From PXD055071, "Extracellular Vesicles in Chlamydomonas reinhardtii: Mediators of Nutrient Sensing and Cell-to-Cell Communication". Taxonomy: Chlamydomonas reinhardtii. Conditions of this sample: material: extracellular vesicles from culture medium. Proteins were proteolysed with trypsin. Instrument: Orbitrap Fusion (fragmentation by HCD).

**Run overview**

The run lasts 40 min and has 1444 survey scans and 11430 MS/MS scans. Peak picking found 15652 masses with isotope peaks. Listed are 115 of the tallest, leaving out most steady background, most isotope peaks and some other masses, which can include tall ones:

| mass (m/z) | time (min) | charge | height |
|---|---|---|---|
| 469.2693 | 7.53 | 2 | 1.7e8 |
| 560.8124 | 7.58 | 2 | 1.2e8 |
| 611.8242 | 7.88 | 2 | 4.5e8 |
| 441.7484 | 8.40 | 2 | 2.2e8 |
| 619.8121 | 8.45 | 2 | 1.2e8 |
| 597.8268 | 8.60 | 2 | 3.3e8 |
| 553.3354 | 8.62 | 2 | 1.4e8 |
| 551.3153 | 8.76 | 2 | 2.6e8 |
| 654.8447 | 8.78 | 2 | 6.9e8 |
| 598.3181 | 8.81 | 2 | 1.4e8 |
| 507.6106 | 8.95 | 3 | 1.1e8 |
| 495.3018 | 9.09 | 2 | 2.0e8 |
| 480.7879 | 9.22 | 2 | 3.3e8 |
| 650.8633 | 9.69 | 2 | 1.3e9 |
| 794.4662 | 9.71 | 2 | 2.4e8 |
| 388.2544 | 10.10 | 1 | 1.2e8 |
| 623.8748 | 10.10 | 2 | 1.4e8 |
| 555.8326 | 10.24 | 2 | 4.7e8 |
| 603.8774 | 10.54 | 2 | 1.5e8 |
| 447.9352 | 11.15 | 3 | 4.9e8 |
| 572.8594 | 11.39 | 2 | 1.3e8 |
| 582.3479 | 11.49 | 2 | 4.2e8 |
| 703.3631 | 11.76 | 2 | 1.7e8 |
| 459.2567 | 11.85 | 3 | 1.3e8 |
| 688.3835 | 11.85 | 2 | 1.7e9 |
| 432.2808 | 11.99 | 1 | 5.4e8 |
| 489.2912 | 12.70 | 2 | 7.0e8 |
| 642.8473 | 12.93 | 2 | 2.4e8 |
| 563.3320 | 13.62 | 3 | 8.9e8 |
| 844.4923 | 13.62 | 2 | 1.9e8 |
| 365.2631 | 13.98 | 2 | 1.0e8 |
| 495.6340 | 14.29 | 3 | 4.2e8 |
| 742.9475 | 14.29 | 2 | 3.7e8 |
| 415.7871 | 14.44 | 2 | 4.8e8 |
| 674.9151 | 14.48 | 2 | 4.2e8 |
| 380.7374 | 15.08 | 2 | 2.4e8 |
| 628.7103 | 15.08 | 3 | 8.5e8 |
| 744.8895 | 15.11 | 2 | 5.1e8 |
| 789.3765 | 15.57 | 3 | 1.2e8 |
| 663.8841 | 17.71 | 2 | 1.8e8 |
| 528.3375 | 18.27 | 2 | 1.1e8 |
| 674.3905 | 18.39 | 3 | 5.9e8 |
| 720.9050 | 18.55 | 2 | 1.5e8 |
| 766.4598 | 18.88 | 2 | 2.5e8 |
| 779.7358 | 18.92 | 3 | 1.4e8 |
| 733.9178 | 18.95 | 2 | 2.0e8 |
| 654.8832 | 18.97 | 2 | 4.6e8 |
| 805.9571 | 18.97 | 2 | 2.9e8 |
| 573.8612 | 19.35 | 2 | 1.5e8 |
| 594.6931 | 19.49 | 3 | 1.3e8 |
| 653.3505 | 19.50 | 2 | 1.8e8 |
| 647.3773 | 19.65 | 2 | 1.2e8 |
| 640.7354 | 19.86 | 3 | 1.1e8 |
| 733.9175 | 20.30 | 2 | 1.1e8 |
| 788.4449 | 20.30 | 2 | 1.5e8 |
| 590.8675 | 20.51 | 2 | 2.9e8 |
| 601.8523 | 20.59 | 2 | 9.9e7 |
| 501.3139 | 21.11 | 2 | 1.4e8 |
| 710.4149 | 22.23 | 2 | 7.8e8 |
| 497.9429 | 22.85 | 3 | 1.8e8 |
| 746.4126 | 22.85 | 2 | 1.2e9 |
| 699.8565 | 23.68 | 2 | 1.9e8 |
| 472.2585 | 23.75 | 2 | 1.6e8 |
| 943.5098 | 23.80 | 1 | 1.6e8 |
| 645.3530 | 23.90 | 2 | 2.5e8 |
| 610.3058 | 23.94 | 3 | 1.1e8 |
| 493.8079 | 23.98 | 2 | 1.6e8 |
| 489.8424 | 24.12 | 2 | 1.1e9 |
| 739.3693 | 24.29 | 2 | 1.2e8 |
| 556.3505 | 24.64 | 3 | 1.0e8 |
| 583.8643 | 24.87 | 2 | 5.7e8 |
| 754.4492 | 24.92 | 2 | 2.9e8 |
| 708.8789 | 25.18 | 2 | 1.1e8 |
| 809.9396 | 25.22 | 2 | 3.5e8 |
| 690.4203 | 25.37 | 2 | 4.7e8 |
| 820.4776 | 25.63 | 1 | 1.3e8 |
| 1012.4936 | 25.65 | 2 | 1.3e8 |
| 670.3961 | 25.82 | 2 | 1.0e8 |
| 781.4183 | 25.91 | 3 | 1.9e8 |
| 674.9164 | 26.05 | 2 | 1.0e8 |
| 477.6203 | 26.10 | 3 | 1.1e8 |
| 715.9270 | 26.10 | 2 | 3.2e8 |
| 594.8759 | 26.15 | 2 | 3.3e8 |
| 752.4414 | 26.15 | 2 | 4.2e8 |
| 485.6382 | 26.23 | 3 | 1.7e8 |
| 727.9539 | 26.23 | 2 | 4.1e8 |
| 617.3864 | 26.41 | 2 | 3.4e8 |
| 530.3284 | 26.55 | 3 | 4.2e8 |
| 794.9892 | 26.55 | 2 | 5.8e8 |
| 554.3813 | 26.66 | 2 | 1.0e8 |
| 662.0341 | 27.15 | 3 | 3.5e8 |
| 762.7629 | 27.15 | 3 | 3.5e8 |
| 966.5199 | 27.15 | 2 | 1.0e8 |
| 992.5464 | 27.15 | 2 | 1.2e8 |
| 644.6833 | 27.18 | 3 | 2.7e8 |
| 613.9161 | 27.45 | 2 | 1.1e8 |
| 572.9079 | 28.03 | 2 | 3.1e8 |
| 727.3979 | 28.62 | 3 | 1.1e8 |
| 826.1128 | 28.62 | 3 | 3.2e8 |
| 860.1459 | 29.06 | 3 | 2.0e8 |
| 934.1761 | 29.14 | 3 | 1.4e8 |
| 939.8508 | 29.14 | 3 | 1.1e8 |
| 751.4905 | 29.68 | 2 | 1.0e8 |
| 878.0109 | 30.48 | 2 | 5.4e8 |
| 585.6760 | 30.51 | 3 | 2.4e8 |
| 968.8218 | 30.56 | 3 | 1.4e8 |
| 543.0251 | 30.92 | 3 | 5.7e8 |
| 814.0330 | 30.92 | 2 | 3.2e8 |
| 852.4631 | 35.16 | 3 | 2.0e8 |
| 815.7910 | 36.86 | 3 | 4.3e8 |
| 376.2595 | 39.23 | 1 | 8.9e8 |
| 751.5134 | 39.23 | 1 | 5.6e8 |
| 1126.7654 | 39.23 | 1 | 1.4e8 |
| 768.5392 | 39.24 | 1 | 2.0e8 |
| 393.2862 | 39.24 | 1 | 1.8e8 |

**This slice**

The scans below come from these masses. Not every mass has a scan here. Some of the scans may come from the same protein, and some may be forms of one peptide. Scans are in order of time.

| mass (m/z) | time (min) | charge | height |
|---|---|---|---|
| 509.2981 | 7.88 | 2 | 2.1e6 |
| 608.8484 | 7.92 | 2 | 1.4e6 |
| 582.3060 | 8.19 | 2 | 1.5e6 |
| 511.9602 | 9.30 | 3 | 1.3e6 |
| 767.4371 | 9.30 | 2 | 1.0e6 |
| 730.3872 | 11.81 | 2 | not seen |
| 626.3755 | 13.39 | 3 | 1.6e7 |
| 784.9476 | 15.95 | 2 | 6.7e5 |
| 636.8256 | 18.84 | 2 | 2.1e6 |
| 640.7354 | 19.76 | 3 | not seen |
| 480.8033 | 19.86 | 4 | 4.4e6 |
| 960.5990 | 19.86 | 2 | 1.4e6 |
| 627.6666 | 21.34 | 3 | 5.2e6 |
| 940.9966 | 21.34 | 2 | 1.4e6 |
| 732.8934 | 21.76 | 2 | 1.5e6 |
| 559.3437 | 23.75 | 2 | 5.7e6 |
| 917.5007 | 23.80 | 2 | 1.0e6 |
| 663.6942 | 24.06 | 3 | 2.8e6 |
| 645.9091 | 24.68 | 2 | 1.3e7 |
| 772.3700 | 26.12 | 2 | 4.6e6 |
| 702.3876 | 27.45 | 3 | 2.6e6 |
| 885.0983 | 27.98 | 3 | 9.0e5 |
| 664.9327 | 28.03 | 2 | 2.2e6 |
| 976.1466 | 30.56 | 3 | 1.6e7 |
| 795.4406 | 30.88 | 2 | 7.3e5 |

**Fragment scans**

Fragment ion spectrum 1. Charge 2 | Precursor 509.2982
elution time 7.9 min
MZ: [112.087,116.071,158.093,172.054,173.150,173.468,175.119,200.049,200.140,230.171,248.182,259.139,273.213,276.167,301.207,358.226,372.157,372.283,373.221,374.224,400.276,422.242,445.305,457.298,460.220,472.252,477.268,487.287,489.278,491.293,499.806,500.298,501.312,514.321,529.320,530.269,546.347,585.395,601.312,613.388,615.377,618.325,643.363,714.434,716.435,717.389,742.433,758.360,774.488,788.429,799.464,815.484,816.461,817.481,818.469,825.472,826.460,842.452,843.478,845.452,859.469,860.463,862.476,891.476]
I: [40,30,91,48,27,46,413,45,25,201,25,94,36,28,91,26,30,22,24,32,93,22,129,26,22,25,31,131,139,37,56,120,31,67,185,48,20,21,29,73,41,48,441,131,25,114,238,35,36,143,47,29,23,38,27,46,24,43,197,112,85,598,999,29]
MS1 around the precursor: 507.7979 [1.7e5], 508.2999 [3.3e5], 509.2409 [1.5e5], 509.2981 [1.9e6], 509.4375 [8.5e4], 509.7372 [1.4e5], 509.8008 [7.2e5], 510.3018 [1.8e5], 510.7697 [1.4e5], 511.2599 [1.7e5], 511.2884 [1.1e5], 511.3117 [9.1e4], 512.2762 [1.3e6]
Ions assigned:
112.087  imm R-17
158.093  y1-17
175.119  y1
230.171  cleaved tag
259.139  y2-17
273.213  a1
276.167  y2
301.207  b1
372.283  a2
400.276  b2
472.252  y4-17
489.278  y4
500.298  parent-18^2
529.320  b3
618.325  y5
643.363  b4
714.434  a5
717.389  y6
742.433  b5
815.484  a6
825.472  b6-18
826.460  b6-17
843.478  b6
Match: [TMT6plex]-AVENVTR
Confidence in the match: 99%
Other possibilities: -
Source protein: Uncharacterized protein (CHLRE_09g395769v5, A0A2K3DEL0)

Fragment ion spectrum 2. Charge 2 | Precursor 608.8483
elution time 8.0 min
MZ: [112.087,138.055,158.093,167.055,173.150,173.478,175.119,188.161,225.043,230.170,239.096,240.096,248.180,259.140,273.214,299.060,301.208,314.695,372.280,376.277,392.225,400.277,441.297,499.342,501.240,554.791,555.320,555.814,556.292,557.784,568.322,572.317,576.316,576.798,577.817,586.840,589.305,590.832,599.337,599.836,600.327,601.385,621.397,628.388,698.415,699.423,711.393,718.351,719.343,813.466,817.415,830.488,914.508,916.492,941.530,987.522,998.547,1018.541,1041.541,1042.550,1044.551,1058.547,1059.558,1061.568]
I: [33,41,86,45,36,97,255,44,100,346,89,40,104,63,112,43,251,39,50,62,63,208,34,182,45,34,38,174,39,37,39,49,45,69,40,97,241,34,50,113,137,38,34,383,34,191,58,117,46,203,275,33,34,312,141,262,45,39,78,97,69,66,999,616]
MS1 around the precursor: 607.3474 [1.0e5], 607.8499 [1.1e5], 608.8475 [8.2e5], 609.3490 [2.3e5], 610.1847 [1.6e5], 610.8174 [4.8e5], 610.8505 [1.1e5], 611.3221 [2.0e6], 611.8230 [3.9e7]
Ions assigned:
112.087  imm R-17
158.093  y1-17
175.119  y1
230.170  cleaved tag
259.140  y2-17
273.214  a1
301.208  b1
372.280  a2
400.277  b2
499.342  b3
501.240  y4-17
589.305  y5
599.836  parent-18^2
600.327  parent-17^2
628.388  b4
699.423  b5
718.351  y6
813.466  b6
817.415  y7
916.492  y8
941.530  b7
Match: [TMT6plex]-AVVEANQTR
Confidence in the match: 99%
Other possibilities: -
Source protein: Aminoacyl-transfer RNA synthetases class-II family profile domain-containing protein (CHLRE_02g142352v5, A0A2K3E417)

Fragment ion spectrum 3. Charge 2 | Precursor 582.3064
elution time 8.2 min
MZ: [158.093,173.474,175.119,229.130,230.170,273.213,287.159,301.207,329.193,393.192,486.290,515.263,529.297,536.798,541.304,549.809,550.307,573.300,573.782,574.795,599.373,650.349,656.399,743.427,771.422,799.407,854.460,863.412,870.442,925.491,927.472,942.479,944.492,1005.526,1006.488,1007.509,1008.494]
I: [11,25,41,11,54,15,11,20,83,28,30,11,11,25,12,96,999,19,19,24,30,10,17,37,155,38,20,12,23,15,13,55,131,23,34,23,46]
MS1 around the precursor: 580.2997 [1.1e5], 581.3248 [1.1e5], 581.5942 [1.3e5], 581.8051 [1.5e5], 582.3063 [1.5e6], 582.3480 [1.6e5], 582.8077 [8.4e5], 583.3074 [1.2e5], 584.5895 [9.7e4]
Ions assigned:
158.093  y1-17
175.119  y1
229.130  y2-17
230.170  cleaved tag
273.213  a1
301.207  b1
329.193  y3-64
393.192  y3
486.290  b4
550.307  parent-64^2
573.300  parent-18^2
599.373  b5
656.399  b6
743.427  a7
771.422  b7
799.407  y9-64
854.460  b8-64
863.412  y9
925.491  b9-64
Match: [TMT6plex]-AGGALGDM[Oxidation]AR
Confidence in the match: 99%
Other possibilities: -
Source protein: Uncharacterized protein (CHLRE_09g395769v5, A0A2K3DEL0)

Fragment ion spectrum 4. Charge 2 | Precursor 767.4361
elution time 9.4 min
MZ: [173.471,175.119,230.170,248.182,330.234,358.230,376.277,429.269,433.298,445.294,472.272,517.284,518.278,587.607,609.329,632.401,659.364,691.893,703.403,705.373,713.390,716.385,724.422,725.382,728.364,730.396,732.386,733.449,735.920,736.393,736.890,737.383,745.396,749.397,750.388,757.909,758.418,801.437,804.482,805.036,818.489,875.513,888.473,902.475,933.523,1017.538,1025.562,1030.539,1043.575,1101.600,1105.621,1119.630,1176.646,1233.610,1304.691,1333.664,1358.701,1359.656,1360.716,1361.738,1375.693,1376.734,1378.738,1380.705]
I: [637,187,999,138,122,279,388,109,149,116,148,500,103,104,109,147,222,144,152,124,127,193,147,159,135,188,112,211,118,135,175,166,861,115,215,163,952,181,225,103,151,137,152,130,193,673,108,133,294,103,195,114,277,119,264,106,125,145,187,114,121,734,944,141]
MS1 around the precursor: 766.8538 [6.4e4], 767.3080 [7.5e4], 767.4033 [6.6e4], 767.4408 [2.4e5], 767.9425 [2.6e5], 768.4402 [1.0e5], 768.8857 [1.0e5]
Ions assigned:
230.170  cleaved tag
330.234  a1
358.230  b1
376.277  y1
429.269  b2
433.298  y2
632.401  y5
659.364  b4
730.396  b5
733.449  y6
758.418  parent-18^2
801.437  b6
804.482  y7
875.513  y8
902.475  b7
1030.539  b9
1105.621  y10
1176.646  y11
Match: [TMT6plex]-QATEAATGAAGK[TMT6plex]
Confidence in the match: 99%
Other possibilities: -
Source protein: Phospholipid-transporting ATPase (CHLRE_12g536050v5, A0A2K3D566)

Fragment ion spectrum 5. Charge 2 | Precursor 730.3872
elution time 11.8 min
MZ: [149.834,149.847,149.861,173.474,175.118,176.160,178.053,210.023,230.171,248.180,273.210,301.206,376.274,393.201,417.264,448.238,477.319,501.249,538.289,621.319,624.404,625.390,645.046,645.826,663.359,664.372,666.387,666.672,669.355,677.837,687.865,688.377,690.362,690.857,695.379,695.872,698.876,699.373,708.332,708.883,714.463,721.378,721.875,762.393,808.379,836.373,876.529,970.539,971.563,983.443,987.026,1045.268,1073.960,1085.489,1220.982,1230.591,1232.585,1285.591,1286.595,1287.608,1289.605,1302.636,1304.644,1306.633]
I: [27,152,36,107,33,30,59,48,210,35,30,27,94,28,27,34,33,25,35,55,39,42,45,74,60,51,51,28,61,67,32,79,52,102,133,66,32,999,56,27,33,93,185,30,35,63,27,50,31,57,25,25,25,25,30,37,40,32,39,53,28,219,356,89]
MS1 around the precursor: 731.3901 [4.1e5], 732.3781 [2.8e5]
Ions assigned:
230.171  cleaved tag
376.274  y1
393.201  b1
477.319  y2
624.404  y3
708.332  b4
721.378  parent-18^2
721.875  parent-17^2
808.379  a5
836.373  b5
983.443  b6
Match: [TMT6plex]-M[Dioxidation]NSNQFTK[TMT6plex]
Confidence in the match: 40%
Other possibilities: something else (prob. 60%)
Source protein: Uncharacterized protein (CHLRE_09g395769v5, A0A2K3DEL0), if the peptide is right

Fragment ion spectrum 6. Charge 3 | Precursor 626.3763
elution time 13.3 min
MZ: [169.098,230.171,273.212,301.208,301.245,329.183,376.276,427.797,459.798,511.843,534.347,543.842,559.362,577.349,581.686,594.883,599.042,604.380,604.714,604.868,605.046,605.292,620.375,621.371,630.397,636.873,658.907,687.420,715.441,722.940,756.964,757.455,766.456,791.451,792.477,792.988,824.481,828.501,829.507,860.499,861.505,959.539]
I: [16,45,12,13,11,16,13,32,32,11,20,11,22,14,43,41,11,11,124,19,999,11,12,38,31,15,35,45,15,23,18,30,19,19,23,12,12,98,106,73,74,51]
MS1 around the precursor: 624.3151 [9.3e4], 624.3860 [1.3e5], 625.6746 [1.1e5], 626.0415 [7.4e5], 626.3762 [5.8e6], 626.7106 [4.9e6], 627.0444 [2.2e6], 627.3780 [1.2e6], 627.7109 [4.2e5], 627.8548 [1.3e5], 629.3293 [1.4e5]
Ions assigned:
230.171  cleaved tag
273.212  a1
301.208  b1
376.276  y1
459.798  b4^2
534.347  y3
543.842  b6^2
605.046  parent-64^3
620.375  parent-18^3
636.873  b8^2
658.907  y9^2
715.441  y10^2
791.451  y6
959.539  y8
Match: [TMT6plex]-AM[Oxidation]LK[TMT6plex]PAGEAGTK[TMT6plex]
Confidence in the match: 90%
Other possibilities: -
Source protein: GPR1/FUN34/yaaH family protein (CHLRE_17g700450v5, A0A2K3CNX1)

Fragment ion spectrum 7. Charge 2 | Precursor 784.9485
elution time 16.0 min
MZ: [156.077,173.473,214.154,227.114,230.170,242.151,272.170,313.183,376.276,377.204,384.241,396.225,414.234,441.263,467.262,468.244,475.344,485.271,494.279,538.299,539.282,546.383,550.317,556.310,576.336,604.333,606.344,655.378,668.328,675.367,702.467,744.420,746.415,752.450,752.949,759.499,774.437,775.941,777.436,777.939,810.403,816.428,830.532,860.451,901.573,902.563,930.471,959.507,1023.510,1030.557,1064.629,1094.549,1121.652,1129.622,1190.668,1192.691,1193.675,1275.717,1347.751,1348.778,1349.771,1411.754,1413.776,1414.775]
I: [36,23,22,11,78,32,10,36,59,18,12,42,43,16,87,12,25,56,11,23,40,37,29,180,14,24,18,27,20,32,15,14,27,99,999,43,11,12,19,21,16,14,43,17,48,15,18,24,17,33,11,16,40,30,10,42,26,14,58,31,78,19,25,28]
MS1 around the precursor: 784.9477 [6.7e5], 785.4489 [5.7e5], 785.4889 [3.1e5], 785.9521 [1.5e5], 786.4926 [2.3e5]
Ions assigned:
230.170  cleaved tag
376.276  y1
377.204  b1
441.263  b3-64
475.344  y2
546.383  y3
604.333  b4-64
668.328  b4
675.367  b5-64
702.467  y5
752.949  parent-64^2
759.499  y6
775.941  parent-18^2
810.403  b6
830.532  y7
860.451  b8-64
901.573  y8
1023.510  b9
1030.557  b10-64
1064.629  y9
1094.549  b10
1121.652  y10
1129.622  b11-64
1192.691  y11
Match: [TMT6plex]-M[Oxidation]AGYAAGGVAVK[TMT6plex]
Confidence in the match: 99%
Other possibilities: -
Source protein: SRCR domain-containing protein (CHLRE_04g230536v5, A0A2K3DUW9)

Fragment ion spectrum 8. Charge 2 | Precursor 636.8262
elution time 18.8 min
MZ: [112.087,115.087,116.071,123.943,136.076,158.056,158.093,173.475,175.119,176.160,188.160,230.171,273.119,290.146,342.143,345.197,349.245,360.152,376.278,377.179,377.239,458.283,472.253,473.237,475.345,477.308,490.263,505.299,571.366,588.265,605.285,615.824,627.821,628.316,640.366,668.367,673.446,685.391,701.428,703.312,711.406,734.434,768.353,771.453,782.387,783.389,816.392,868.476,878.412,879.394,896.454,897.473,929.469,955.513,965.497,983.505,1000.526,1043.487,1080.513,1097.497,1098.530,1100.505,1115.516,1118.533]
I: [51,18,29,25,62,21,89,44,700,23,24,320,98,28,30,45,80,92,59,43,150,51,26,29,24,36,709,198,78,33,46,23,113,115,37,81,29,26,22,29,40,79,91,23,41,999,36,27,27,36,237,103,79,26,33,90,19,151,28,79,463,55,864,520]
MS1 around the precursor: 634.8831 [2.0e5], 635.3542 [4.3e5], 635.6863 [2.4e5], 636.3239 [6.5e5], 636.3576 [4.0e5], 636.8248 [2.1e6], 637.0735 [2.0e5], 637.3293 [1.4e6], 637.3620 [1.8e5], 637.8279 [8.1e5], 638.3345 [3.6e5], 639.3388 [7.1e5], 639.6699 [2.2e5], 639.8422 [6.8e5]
Ions assigned:
112.087  imm R-17
136.076  imm Y
158.093  y1-17
175.119  y1
230.171  cleaved tag
273.119  y2-17
290.146  y2
349.245  a1
360.152  y3-17
377.179  y3
377.239  b1
472.253  y4-18
473.237  y4-17
477.308  a2
490.263  y4
505.299  b2
588.265  y5-17
605.285  y5
627.821  parent-18^2
628.316  parent-17^2
640.366  a3
668.367  b3
768.353  y6
783.389  b4
879.394  y7-17
955.513  a6
965.497  b6-18
983.505  b6
1080.513  b7-18
1098.530  b7
Match: [TMT6plex]-FQYDLSDR
Confidence in the match: 99%
Other possibilities: -
Source protein: Uncharacterized protein (CHLRE_09g416800v5, A8J525)

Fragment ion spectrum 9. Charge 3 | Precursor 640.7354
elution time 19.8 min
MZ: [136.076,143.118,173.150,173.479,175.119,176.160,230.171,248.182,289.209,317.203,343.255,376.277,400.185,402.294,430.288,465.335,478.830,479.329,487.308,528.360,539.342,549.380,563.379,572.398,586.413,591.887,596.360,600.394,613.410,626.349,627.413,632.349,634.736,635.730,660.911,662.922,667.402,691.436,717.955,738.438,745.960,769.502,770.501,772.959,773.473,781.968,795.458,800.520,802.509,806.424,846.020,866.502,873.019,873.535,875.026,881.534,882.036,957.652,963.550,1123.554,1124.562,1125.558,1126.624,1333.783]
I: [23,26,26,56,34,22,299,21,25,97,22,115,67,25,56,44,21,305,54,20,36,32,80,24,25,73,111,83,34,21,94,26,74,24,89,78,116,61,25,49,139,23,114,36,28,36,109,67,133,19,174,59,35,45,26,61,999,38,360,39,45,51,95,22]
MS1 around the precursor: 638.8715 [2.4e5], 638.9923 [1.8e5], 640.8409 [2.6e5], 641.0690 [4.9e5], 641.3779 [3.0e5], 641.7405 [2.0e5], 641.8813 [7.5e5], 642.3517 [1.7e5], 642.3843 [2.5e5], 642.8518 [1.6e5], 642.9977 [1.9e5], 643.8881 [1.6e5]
Ions assigned:
136.076  imm Y
230.171  cleaved tag
289.209  a1
317.203  b1
376.277  y1
402.294  a2
430.288  b2
479.329  b5^2
487.308  b3
539.342  y2
563.379  b7^2
572.398  a4
591.887  b8^2
596.360  y3
600.394  b4
627.413  b9^2
634.736  parent-18^3
660.911  y9^2
662.922  b10^2
667.402  y4
691.436  b11^2
738.438  y5
745.960  y11^2
772.959  b12^2
795.458  y6
802.509  y12^2
866.502  y7
957.652  b5
963.550  y8
Match: [TMT6plex]-SIGIK[TMT6plex]PAGAAGYK[TMT6plex]
Confidence in the match: 99%
Other possibilities: -
Source protein: Pherophorin-C6 protein (Q3HTK1)

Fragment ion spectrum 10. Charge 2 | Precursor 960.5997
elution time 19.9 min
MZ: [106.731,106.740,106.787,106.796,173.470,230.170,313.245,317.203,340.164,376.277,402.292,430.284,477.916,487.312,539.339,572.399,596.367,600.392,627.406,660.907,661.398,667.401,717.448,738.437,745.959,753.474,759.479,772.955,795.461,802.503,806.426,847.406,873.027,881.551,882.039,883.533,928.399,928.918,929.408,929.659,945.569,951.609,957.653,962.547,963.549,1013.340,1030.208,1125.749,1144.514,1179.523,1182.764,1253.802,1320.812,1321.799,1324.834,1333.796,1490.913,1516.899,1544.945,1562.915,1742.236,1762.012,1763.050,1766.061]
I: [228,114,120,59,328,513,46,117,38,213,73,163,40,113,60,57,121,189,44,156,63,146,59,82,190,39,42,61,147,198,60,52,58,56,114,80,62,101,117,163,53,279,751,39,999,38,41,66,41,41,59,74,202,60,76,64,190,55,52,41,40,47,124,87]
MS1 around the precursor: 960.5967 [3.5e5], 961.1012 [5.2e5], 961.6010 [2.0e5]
The same neutral mass as scan 9, at another charge and at about the same time. Recurring here: scan 9's y3, y4, y5, y6, y8, y9^2, y11^2 and y12^2.
Ions assigned:
230.170  cleaved tag
317.203  b1
376.277  y1
402.292  a2
430.284  b2
487.312  b3
539.339  y2
572.399  a4
596.367  y3
600.392  b4
627.406  b9^2
660.907  y9^2
667.401  y4
717.448  y10^2
738.437  y5
745.959  y11^2
772.955  b12^2
795.461  y6
802.503  y12^2
929.659  a5
951.609  parent-18^2
957.653  b5
963.549  y8
1125.749  b7
1182.764  b8
1253.802  b9
1320.812  y9
1324.834  b10
1490.913  y11
1544.945  b12
Match: [TMT6plex]-SIGIK[TMT6plex]PAGAAGYK[TMT6plex]
Confidence in the match: 99%
Other possibilities: -
Source protein: Pherophorin-C6 protein (Q3HTK1)

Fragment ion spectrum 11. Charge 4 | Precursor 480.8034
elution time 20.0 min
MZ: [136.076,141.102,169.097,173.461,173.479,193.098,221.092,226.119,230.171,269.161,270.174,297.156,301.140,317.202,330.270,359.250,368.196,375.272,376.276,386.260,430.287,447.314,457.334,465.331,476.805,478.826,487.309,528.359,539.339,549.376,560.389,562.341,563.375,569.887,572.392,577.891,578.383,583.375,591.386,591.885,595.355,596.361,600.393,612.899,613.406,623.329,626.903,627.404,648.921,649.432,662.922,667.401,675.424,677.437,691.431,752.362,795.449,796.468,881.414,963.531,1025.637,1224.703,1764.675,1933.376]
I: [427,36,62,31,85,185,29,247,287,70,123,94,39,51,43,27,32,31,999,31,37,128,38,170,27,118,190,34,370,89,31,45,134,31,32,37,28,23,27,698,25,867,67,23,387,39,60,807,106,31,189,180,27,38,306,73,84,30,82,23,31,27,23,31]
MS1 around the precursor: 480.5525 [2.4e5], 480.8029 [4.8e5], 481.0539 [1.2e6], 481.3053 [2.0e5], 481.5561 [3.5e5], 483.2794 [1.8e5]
The same neutral mass as scan 9, at another charge and at about the same time. Shared peaks include scan 9's b8^2, b9^2, b10^2, b11^2, y1, y2, y3 and y4.
Ions assigned:
136.076  imm Y
141.102  PA-28 internal
169.097  PA internal
193.098  GY-28 internal
221.092  GY internal
226.119  PAG internal
230.171  cleaved tag
270.174  y2^2
297.156  PAGA internal
317.202  b1
359.250  y1-17
368.196  PAGAA internal
376.276  y1
430.287  b2
487.309  b3
539.339  y2
563.375  b7^2
583.375  b8-17^2
591.885  b8^2
596.361  y3
600.393  b4
627.404  b9^2
662.922  b10^2
667.401  y4
691.431  b11^2
Match: [TMT6plex]-SIGIK[TMT6plex]PAGAAGYK[TMT6plex]
Confidence in the match: 99%
Other possibilities: -
Source protein: Pherophorin-C6 protein (Q3HTK1)

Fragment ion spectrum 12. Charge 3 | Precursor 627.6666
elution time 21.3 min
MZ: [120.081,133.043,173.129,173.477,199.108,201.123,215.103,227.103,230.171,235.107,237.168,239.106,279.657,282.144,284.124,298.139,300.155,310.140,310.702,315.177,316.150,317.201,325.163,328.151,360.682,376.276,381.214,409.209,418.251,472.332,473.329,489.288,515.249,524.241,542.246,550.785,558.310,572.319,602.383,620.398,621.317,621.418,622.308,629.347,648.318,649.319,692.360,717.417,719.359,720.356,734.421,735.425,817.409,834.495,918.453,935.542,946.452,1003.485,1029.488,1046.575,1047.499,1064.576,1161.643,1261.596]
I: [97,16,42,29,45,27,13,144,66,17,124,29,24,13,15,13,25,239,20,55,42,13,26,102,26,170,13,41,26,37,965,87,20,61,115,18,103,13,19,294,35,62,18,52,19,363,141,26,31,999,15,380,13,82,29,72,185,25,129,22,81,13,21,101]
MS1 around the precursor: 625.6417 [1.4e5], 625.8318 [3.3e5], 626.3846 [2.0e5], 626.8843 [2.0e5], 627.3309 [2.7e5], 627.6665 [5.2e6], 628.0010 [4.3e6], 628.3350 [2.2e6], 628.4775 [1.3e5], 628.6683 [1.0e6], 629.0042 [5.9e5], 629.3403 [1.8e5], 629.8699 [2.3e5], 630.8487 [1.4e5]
Ions assigned:
120.081  imm F
133.043  imm C(cam)
173.129  TV-28 internal
199.108  PE-28 internal
201.123  TV internal
215.103  VD internal
227.103  PE internal
230.171  cleaved tag
237.168  y2^2
298.139  APE internal
310.140  PET-18 internal
310.702  y3^2
316.150  TVD internal
317.201  b1
328.151  PET internal
376.276  y1
418.251  b2
473.329  y2
489.288  b3
542.246  PETVD internal
572.319  y8-18^2
620.398  y3
649.319  b4
692.360  a5
717.417  y4-18
720.356  b5
735.425  y4
817.409  b6
834.495  y5
918.453  a7
935.542  y6
946.452  b7
1029.488  b8-18
1046.575  y7-18
1047.499  b8
1064.576  y7
1161.643  y8
1261.596  b10
Match: [TMT6plex]-STAC[Carbamidomethyl]APETVDFPK[TMT6plex]
Confidence in the match: 99%
Other possibilities: -
Source protein: Pherophorin-C6 protein (Q3HTK1)

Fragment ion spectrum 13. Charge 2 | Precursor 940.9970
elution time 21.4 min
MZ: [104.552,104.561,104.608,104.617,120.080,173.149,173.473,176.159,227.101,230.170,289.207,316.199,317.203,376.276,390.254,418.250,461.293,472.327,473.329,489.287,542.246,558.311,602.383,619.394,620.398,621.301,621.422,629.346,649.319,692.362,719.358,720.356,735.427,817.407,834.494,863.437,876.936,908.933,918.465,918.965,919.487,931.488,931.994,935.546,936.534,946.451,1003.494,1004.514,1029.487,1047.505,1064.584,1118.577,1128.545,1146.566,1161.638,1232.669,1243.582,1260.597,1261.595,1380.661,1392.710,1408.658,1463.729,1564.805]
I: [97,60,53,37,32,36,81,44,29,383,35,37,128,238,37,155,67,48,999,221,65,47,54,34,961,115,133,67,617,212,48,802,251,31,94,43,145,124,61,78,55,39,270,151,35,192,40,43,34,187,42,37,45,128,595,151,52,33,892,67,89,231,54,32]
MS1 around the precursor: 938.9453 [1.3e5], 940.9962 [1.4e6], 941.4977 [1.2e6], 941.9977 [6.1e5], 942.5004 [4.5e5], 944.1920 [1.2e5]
The same neutral mass as scan 12, in a different charge state and at about the same time. Recurring here: scan 12's y1, y2, y3, y4, y5, y6, y7 and y8.
Ions assigned:
120.080  imm F
227.101  PE internal
230.170  cleaved tag
289.207  a1
317.203  b1
376.276  y1
390.254  a2
418.250  b2
461.293  a3
473.329  y2
489.287  b3
542.246  PETVD internal
602.383  y3-18
620.398  y3
649.319  b4
692.362  a5
720.356  b5
735.427  y4
817.407  b6
834.494  y5
931.994  parent-18^2
935.546  y6
946.451  b7
1029.487  b8-18
1047.505  b8
1064.584  y7
1118.577  a9
1146.566  b9
1161.638  y8
1232.669  y9
1243.582  b10-18
1261.595  b10
1380.661  a11
1392.710  y10
1408.658  b11
1463.729  y11
1564.805  y12
Match: [TMT6plex]-STAC[Carbamidomethyl]APETVDFPK[TMT6plex]
Confidence in the match: 99%
Other possibilities: -
Source protein: Pherophorin-C6 protein (Q3HTK1)

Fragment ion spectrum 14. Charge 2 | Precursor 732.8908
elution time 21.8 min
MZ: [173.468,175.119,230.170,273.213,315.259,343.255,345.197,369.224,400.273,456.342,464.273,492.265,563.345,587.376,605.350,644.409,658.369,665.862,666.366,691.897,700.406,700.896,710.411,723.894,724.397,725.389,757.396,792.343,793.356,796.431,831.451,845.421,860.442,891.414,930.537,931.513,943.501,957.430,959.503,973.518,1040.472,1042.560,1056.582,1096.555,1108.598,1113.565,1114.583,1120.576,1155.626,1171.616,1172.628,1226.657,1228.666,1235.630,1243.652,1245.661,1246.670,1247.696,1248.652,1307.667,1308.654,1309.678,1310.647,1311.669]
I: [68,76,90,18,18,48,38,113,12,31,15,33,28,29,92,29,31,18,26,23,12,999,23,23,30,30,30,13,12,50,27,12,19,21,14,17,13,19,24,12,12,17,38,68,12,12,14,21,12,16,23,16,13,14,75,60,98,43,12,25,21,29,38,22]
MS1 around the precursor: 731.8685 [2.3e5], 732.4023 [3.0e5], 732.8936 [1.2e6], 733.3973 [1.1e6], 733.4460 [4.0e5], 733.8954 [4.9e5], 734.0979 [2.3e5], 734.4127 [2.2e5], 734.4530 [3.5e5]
Ions assigned:
175.119  y1
230.170  cleaved tag
345.197  b1
464.273  a2
492.265  b2
605.350  b3
723.894  parent-18^2
724.397  parent-18^2 13C
796.431  y7-64
831.451  b5
860.442  y7
931.513  a6
959.503  b6
973.518  y8
1056.582  y9-64
1120.576  y9
1226.657  b9-64
Match: [TMT6plex]-DFLPEQM[Oxidation]AIR
Confidence in the match: 90%
Other possibilities: -
Source protein: Aminoacyl-transfer RNA synthetases class-II family profile domain-containing protein (CHLRE_02g142352v5, A0A2K3E417)

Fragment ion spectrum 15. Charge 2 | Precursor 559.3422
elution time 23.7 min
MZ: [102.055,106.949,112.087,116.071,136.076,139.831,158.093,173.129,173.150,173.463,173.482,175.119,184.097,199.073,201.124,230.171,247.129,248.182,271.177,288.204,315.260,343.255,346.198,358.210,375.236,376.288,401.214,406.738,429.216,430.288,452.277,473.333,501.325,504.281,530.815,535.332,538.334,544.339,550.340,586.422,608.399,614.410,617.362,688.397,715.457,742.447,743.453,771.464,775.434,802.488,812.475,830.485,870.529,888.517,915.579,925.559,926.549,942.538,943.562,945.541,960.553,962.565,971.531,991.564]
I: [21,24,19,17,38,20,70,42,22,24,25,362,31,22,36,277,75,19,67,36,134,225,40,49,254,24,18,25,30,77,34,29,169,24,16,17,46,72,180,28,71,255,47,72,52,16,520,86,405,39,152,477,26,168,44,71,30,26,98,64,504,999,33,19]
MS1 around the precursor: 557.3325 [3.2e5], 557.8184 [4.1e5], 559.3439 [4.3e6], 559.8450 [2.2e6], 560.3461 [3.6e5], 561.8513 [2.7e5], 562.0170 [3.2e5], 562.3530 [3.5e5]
Ions assigned:
102.055  imm E
112.087  imm R-17
158.093  y1-17
173.129  SI-28 internal
175.119  y1
201.124  SI internal
230.171  cleaved tag
271.177  y2-17
288.204  y2
315.260  a1
343.255  b1
358.210  y3-17
375.236  y3
430.288  b2
473.333  a3
501.325  b3
504.281  y4
550.340  parent-18^2
614.410  b4
617.362  y5
688.397  y6
715.457  a5
743.453  b5
775.434  y7
802.488  a6
812.475  b6-18
830.485  b6
915.579  a7
925.559  b7-18
943.562  b7
Match: [TMT6plex]-LSALESIR
Confidence in the match: 99%
Other possibilities: -
Source protein: Uncharacterized protein (CHLRE_09g395769v5, A0A2K3DEL0)

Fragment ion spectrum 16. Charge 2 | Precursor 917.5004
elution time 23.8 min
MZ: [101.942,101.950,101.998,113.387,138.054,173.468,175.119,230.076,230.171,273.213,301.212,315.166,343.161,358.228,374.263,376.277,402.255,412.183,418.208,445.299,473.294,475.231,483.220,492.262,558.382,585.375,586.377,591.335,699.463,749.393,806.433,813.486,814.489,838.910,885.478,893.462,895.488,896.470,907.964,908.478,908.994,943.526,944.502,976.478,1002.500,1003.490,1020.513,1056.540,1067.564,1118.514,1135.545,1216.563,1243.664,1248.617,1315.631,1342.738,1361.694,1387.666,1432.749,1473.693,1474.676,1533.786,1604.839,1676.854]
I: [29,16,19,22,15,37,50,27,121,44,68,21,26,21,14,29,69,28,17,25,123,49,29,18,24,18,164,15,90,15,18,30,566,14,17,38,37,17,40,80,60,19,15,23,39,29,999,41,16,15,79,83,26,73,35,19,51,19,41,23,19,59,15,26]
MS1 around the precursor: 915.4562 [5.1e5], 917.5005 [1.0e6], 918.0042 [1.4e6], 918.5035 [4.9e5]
Ions assigned:
175.119  y1
230.171  cleaved tag
273.213  a1
301.212  b1
315.166  GTVG internal
374.263  a2
402.255  b2
418.208  y3-17
445.299  a3
473.294  b3
475.231  y4-17
492.262  y4
558.382  a4
586.377  b4
591.335  y5
699.463  b5
749.393  y7
814.489  b6
908.478  parent-18^2
908.994  parent-17^2
1002.500  y10-18
1003.490  y10-17
1020.513  y10
1118.514  y11-17
1135.545  y11
1243.664  b11
1248.617  y12
1342.738  b12
1361.694  y13
1432.749  y14
1533.786  y15
Match: [TMT6plex]-ATALLDPSSGTVGPYR
Confidence in the match: 99%
Other possibilities: -
Source protein: Uncharacterized protein (CHLRE_09g416800v5, A8J525)

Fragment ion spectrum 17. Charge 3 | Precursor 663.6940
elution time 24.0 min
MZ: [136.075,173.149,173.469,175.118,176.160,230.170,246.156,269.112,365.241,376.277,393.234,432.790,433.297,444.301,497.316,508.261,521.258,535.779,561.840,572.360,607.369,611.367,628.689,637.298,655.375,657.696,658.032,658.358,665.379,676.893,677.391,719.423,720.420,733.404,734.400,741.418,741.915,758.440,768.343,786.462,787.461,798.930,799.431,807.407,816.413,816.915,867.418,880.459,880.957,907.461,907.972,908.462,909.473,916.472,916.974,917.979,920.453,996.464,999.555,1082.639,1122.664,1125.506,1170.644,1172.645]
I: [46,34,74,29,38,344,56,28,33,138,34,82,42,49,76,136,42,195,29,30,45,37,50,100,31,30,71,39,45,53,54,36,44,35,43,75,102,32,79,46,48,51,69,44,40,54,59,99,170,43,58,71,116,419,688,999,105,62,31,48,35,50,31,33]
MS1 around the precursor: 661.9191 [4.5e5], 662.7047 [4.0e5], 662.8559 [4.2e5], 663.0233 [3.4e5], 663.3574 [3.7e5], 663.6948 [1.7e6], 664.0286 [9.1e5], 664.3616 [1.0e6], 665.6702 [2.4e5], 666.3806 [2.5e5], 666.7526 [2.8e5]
Ions assigned:
136.075  imm Y
230.170  cleaved tag
365.241  a1
376.277  y1
393.234  b1
432.790  y3^2
497.316  y4^2
508.261  b2
561.840  y5^2
611.367  y6^2
637.298  b3
657.696  parent-18^3
658.032  parent-17^3
676.893  y7^2
677.391  y7^2 13C
741.418  y8^2
741.915  y8^2 13C
768.343  b4
798.930  y9^2
799.431  y9^2 13C
807.407  b9^2
867.418  b5
996.464  b6
1122.664  y5
1125.506  b7
Match: [TMT6plex]-YDEMVEEMK[TMT6plex]K[TMT6plex]
Confidence in the match: 99%
Other possibilities: -
Source protein: 14-3-3-like protein (P52908)

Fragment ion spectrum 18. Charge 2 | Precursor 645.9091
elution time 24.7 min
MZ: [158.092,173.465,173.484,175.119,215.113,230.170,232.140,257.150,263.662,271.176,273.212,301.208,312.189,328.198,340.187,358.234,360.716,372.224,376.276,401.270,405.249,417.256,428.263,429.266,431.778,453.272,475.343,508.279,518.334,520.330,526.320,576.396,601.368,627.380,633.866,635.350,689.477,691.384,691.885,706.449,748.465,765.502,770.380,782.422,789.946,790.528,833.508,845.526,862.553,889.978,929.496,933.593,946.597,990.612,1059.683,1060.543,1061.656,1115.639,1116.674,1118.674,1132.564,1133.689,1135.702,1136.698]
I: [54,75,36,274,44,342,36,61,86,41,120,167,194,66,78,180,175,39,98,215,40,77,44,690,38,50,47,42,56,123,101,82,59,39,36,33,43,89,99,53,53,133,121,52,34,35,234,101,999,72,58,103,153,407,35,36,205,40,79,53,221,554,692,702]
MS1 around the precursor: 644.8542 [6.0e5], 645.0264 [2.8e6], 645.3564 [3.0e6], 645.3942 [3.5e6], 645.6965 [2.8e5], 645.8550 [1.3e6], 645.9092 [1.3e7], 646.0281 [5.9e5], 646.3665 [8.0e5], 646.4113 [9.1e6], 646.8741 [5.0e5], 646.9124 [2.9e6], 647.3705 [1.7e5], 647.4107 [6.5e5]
Ions assigned:
158.092  y1-17
175.119  y1
215.113  y2-17
230.170  cleaved tag
232.140  y2
273.212  a1
301.208  b1
328.198  y3-17
358.234  b2
401.270  a3
405.249  PPPL internal
429.266  b3
431.778  y8^2
518.334  PPPLL internal
526.320  b4
748.465  y7-17
765.502  y7
833.508  b7
845.526  y8-17
862.553  y8
933.593  y9
946.597  b8
990.612  y10
1059.683  b9
Match: [TMT6plex]-AGAPPPLLLGR
Confidence in the match: 99%
Other possibilities: -
Source protein: SRCR domain-containing protein (CHLRE_04g230536v5, A0A2K3DUW9)
Another precursor seems to contribute: [TMT6plex]-MFFDGSK[TMT6plex], charge 2, m/z 645.35; its peaks: y1 376.276, b2 508.279, y3 520.330, b4 770.380, y5 782.422, y6 929.496

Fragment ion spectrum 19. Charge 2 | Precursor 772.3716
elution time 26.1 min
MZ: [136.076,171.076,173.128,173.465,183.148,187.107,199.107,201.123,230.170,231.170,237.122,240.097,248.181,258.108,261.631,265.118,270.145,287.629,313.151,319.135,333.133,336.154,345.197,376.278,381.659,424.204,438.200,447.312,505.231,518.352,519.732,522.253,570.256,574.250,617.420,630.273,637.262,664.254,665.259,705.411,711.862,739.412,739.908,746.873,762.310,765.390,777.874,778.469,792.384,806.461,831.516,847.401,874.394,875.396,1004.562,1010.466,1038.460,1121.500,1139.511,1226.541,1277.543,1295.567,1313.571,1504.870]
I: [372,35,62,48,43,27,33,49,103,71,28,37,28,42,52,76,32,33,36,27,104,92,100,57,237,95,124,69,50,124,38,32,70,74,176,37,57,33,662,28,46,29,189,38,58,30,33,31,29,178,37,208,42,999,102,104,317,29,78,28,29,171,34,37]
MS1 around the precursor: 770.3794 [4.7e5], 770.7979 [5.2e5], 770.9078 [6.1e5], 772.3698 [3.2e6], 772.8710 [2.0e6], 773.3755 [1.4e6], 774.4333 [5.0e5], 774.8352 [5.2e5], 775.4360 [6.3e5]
Ions assigned:
136.076  imm Y
173.128  SL-28 internal
201.123  SL internal
230.170  cleaved tag
231.170  y2
237.122  YT-28 internal
265.118  YT internal
345.197  b1
505.231  b2
637.262  a3
665.259  b3
762.310  b4
847.401  a5
875.396  b5
1010.466  a6
1038.460  b6
1121.500  b7-18
1139.511  b7
1226.541  b8
1295.567  b9-18
1313.571  b9
Match: [TMT6plex]-N[Deamidated]C[Carbamidomethyl]C[Carbamidomethyl]PLYTSSLV
Confidence in the match: 99%
Other possibilities: -
Source protein: Pherophorin-C6 protein (Q3HTK1)

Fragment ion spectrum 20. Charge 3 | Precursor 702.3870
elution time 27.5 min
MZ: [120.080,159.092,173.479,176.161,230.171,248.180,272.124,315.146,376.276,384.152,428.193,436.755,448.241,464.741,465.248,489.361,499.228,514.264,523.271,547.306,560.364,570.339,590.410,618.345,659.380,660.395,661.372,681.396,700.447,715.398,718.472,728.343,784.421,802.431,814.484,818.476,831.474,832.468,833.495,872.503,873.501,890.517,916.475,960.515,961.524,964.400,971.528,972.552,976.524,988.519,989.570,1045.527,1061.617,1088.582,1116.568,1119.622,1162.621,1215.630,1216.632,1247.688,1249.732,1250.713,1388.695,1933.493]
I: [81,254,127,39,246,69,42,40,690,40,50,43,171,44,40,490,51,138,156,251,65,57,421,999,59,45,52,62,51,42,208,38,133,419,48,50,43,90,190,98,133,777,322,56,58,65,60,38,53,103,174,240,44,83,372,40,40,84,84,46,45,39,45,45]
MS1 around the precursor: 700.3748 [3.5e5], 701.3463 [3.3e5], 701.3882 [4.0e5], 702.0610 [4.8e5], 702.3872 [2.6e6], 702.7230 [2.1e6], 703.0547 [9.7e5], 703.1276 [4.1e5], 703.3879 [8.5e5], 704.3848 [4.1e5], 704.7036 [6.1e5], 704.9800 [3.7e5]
Ions assigned:
159.092  imm W
230.171  cleaved tag
272.124  VGD internal
315.146  WGA internal
376.276  y1
428.193  PSWG internal
436.755  y6-18^2
448.241  b1
489.361  y2
499.228  PSWGA internal
547.306  b2
590.410  y3
618.345  b3
700.447  y4-18
715.398  b4
718.472  y4
784.421  b5-18
802.431  b5
833.495  y5
872.503  y6-18
873.501  y6-17
890.517  y6
960.515  a6
961.524  a6 13C
972.552  y7-17
988.519  b6
989.570  y7
1045.527  b7
1116.568  b8
1215.630  b9
1216.632  b9 13C
Match: [TMT6plex]-W[Dioxidation]VAPSWGAVGDQTLK[TMT6plex]
Confidence in the match: 90%
Other possibilities: -
Source protein: Pherophorin-C6 protein (Q3HTK1)

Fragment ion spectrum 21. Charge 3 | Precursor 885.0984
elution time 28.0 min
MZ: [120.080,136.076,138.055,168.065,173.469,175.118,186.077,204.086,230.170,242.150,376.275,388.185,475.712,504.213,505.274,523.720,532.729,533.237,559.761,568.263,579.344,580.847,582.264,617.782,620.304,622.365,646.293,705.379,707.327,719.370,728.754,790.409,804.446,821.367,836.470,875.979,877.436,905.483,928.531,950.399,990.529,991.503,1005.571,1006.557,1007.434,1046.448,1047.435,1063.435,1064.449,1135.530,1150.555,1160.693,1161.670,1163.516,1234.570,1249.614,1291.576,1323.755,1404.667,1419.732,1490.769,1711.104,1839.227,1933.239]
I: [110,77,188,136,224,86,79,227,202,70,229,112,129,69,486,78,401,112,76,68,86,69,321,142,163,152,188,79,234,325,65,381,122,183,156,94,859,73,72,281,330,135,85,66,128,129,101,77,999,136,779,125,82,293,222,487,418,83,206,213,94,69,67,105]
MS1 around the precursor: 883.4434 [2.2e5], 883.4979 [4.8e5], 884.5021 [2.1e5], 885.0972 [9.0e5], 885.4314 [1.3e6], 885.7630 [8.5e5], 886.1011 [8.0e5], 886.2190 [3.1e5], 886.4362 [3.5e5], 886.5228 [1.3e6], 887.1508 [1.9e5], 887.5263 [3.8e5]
Ions assigned:
175.118  y1
230.170  cleaved tag
242.150  AGL internal
505.274  y5
620.304  y6
707.327  b4
719.370  y7
790.409  y8
821.367  b5
877.436  y9
950.399  b6
990.529  y10
1007.434  b7
1046.448  b8-18
1047.435  b8-17
1064.449  b8
1135.530  a9
1150.555  y11
1163.516  b9
1234.570  b10
1249.614  y12
1291.576  b11
1404.667  b12
1419.732  y14
1490.769  y15
Match: [TMT6plex]-TSC[Carbamidomethyl]ENEGGVAGLVC[Carbamidomethyl]LSAVDGSSVR
Confidence in the match: 99%
Other possibilities: -
Source protein: SRCR domain-containing protein (CHLRE_04g230536v5, A0A2K3DUW9)

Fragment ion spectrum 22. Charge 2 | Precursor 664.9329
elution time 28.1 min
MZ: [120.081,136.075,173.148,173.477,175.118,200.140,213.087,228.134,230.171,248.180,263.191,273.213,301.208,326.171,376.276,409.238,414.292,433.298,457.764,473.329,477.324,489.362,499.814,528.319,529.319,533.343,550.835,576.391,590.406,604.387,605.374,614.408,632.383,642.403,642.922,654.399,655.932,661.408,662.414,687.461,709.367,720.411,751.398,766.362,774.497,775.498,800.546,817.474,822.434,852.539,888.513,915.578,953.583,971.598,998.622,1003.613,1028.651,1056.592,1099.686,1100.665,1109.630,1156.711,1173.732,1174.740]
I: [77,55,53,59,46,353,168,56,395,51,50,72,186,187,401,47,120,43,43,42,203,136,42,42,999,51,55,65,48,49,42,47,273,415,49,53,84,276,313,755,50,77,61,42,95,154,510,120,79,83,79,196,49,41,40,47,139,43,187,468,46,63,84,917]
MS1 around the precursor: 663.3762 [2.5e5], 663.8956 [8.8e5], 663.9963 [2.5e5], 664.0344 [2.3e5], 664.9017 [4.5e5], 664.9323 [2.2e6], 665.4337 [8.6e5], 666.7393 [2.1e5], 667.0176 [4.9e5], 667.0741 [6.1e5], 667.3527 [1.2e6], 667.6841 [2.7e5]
Ions assigned:
230.171  cleaved tag
273.213  a1
301.208  b1
326.171  DLP internal
376.276  y1
414.292  b2
477.324  y2
529.319  b3
590.406  y3
614.408  a4
642.403  b4
655.932  parent-18^2
687.461  y4
800.546  y5
852.539  b6
915.578  y6
953.583  b7
1028.651  y7
Match: [TMT6plex]-ALDLPLTK[TMT6plex]
Confidence in the match: 50%
Other possibilities: [TMT6plex]-ALDLPITK[TMT6plex] (prob. 50%)
I/L variants: identical fragment masses.
Source protein: Urea-proton symporter DUR3 (CHLRE_08g360200v5, A0A2K3DGH3)

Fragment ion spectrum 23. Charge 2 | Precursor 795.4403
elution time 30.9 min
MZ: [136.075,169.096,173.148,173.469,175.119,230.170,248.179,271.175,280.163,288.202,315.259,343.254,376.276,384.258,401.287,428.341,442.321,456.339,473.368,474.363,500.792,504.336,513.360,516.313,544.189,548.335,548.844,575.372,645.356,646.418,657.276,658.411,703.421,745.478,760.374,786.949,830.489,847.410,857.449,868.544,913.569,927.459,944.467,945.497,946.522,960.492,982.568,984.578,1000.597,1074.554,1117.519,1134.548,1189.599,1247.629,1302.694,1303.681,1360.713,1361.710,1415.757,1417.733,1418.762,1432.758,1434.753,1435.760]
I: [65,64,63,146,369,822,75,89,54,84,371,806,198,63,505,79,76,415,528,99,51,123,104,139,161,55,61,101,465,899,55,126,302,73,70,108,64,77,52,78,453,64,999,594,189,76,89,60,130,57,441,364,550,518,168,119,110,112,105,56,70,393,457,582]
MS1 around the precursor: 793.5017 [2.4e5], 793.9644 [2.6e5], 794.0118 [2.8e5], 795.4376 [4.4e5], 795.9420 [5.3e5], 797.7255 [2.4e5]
Ions assigned:
175.119  y1
230.170  cleaved tag
271.175  y2-17
288.202  y2
315.259  a1
343.254  b1
384.258  y3-17
401.287  y3
428.341  a2
456.339  b2
516.313  y4
544.189  PSDED internal
645.356  y5
646.418  b3
657.276  PSDEDI internal
760.374  y6
830.489  b5
847.410  y7
927.459  y8-17
944.467  y8
1074.554  b7
1117.519  y9-17
1134.548  y9
1189.599  b8
1247.629  y10
1302.694  b9
1415.757  b10
Match: [TMT6plex]-LLW[Trp->Kynurenin]PSDEDIIR
Confidence in the match: 90%
Other possibilities: -
Source protein: Phospholipid-transporting ATPase (CHLRE_12g536050v5, A0A2K3D566)

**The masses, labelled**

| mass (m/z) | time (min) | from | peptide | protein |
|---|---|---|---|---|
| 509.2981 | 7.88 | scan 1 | [TMT6plex]-AVENVTR | Uncharacterized protein (A0A2K3DEL0) |
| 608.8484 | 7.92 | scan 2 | [TMT6plex]-AVVEANQTR | Aminoacyl-transfer RNA synthetases class-II family profile domain-containing protein (A0A2K3E417) |
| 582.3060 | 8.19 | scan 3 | [TMT6plex]-AGGALGDM[Oxidation]AR | Uncharacterized protein (A0A2K3DEL0) |
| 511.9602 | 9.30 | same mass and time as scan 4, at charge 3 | [TMT6plex]-QATEAATGAAGK[TMT6plex] | Phospholipid-transporting ATPase (A0A2K3D566) |
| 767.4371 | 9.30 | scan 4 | [TMT6plex]-QATEAATGAAGK[TMT6plex] | Phospholipid-transporting ATPase (A0A2K3D566) |
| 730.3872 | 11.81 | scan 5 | [TMT6plex]-M[Dioxidation]NSNQFTK[TMT6plex] (only a guess) | Uncharacterized protein (A0A2K3DEL0), if the peptide is right |
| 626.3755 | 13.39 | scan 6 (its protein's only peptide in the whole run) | [TMT6plex]-AM[Oxidation]LK[TMT6plex]PAGEAGTK[TMT6plex] | GPR1/FUN34/yaaH family protein (A0A2K3CNX1) (rests on one peptide) |
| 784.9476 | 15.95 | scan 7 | [TMT6plex]-M[Oxidation]AGYAAGGVAVK[TMT6plex] | SRCR domain-containing protein (A0A2K3DUW9) |
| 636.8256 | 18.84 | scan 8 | [TMT6plex]-FQYDLSDR | Uncharacterized protein (A8J525) |
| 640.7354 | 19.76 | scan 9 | [TMT6plex]-SIGIK[TMT6plex]PAGAAGYK[TMT6plex] | Pherophorin-C6 protein (Q3HTK1) |
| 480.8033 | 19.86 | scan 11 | [TMT6plex]-SIGIK[TMT6plex]PAGAAGYK[TMT6plex] | Pherophorin-C6 protein (Q3HTK1) |
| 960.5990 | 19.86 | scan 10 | [TMT6plex]-SIGIK[TMT6plex]PAGAAGYK[TMT6plex] | Pherophorin-C6 protein (Q3HTK1) |
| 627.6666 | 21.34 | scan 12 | [TMT6plex]-STAC[Carbamidomethyl]APETVDFPK[TMT6plex] | Pherophorin-C6 protein (Q3HTK1) |
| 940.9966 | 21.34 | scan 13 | [TMT6plex]-STAC[Carbamidomethyl]APETVDFPK[TMT6plex] | Pherophorin-C6 protein (Q3HTK1) |
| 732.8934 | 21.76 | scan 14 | [TMT6plex]-DFLPEQM[Oxidation]AIR | Aminoacyl-transfer RNA synthetases class-II family profile domain-containing protein (A0A2K3E417) |
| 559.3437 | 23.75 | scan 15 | [TMT6plex]-LSALESIR | Uncharacterized protein (A0A2K3DEL0) |
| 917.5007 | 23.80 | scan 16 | [TMT6plex]-ATALLDPSSGTVGPYR | Uncharacterized protein (A8J525) |
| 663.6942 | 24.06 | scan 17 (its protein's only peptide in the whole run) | [TMT6plex]-YDEMVEEMK[TMT6plex]K[TMT6plex] | 14-3-3-like protein (P52908) (rests on one peptide) |
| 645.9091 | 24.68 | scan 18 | [TMT6plex]-AGAPPPLLLGR | SRCR domain-containing protein (A0A2K3DUW9) |
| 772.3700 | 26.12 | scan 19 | [TMT6plex]-N[Deamidated]C[Carbamidomethyl]C[Carbamidomethyl]PLYTSSLV | Pherophorin-C6 protein (Q3HTK1) |
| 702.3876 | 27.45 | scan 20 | [TMT6plex]-W[Dioxidation]VAPSWGAVGDQTLK[TMT6plex] | Pherophorin-C6 protein (Q3HTK1) |
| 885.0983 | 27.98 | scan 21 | [TMT6plex]-TSC[Carbamidomethyl]ENEGGVAGLVC[Carbamidomethyl]LSAVDGSSVR | SRCR domain-containing protein (A0A2K3DUW9) |
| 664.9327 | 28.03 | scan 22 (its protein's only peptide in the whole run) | [TMT6plex]-ALDLPLTK[TMT6plex] (I or L uncertain) | Urea-proton symporter DUR3 (A0A2K3DGH3) (rests on one peptide) |
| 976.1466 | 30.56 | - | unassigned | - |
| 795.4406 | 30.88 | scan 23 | [TMT6plex]-LLW[Trp->Kynurenin]PSDEDIIR | Phospholipid-transporting ATPase (A0A2K3D566) |

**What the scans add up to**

- Scans 1, 3 and 15: 3 peptides of Uncharacterized protein (CHLRE_09g395769v5, A0A2K3DEL0). These scans cover residues 554-561, 1401-1410 and 2829-2835 of its 3304 residues. Scan 5 may belong here too.
- Scans 2 and 14: 2 peptides of Aminoacyl-transfer RNA synthetases class-II family profile domain-containing protein (CHLRE_02g142352v5, A0A2K3E417). These scans cover residues 559-567 and 578-587 of its 912 residues.
- Scans 4 and 23: 2 peptides of Phospholipid-transporting ATPase (CHLRE_12g536050v5, A0A2K3D566). These scans cover residues 862-873 and 1235-1245 of its 1667 residues.
- Scans 7, 18 and 21: 3 peptides of SRCR domain-containing protein (CHLRE_04g230536v5, A0A2K3DUW9). These scans cover residues 262-285, 712-723 and 727-737 of its 955 residues.
- Scans 8 and 16: 2 peptides of Uncharacterized protein (CHLRE_09g416800v5, A8J525). These scans cover residues 5-12 and 32-47 of its 213 residues.
- Scans 9, 10, 11, 12, 13, 19 and 20: 4 peptides of Pherophorin-C6 protein (Q3HTK1). These scans cover residues 335-347, 417-444 and 491-501 of its 501 residues.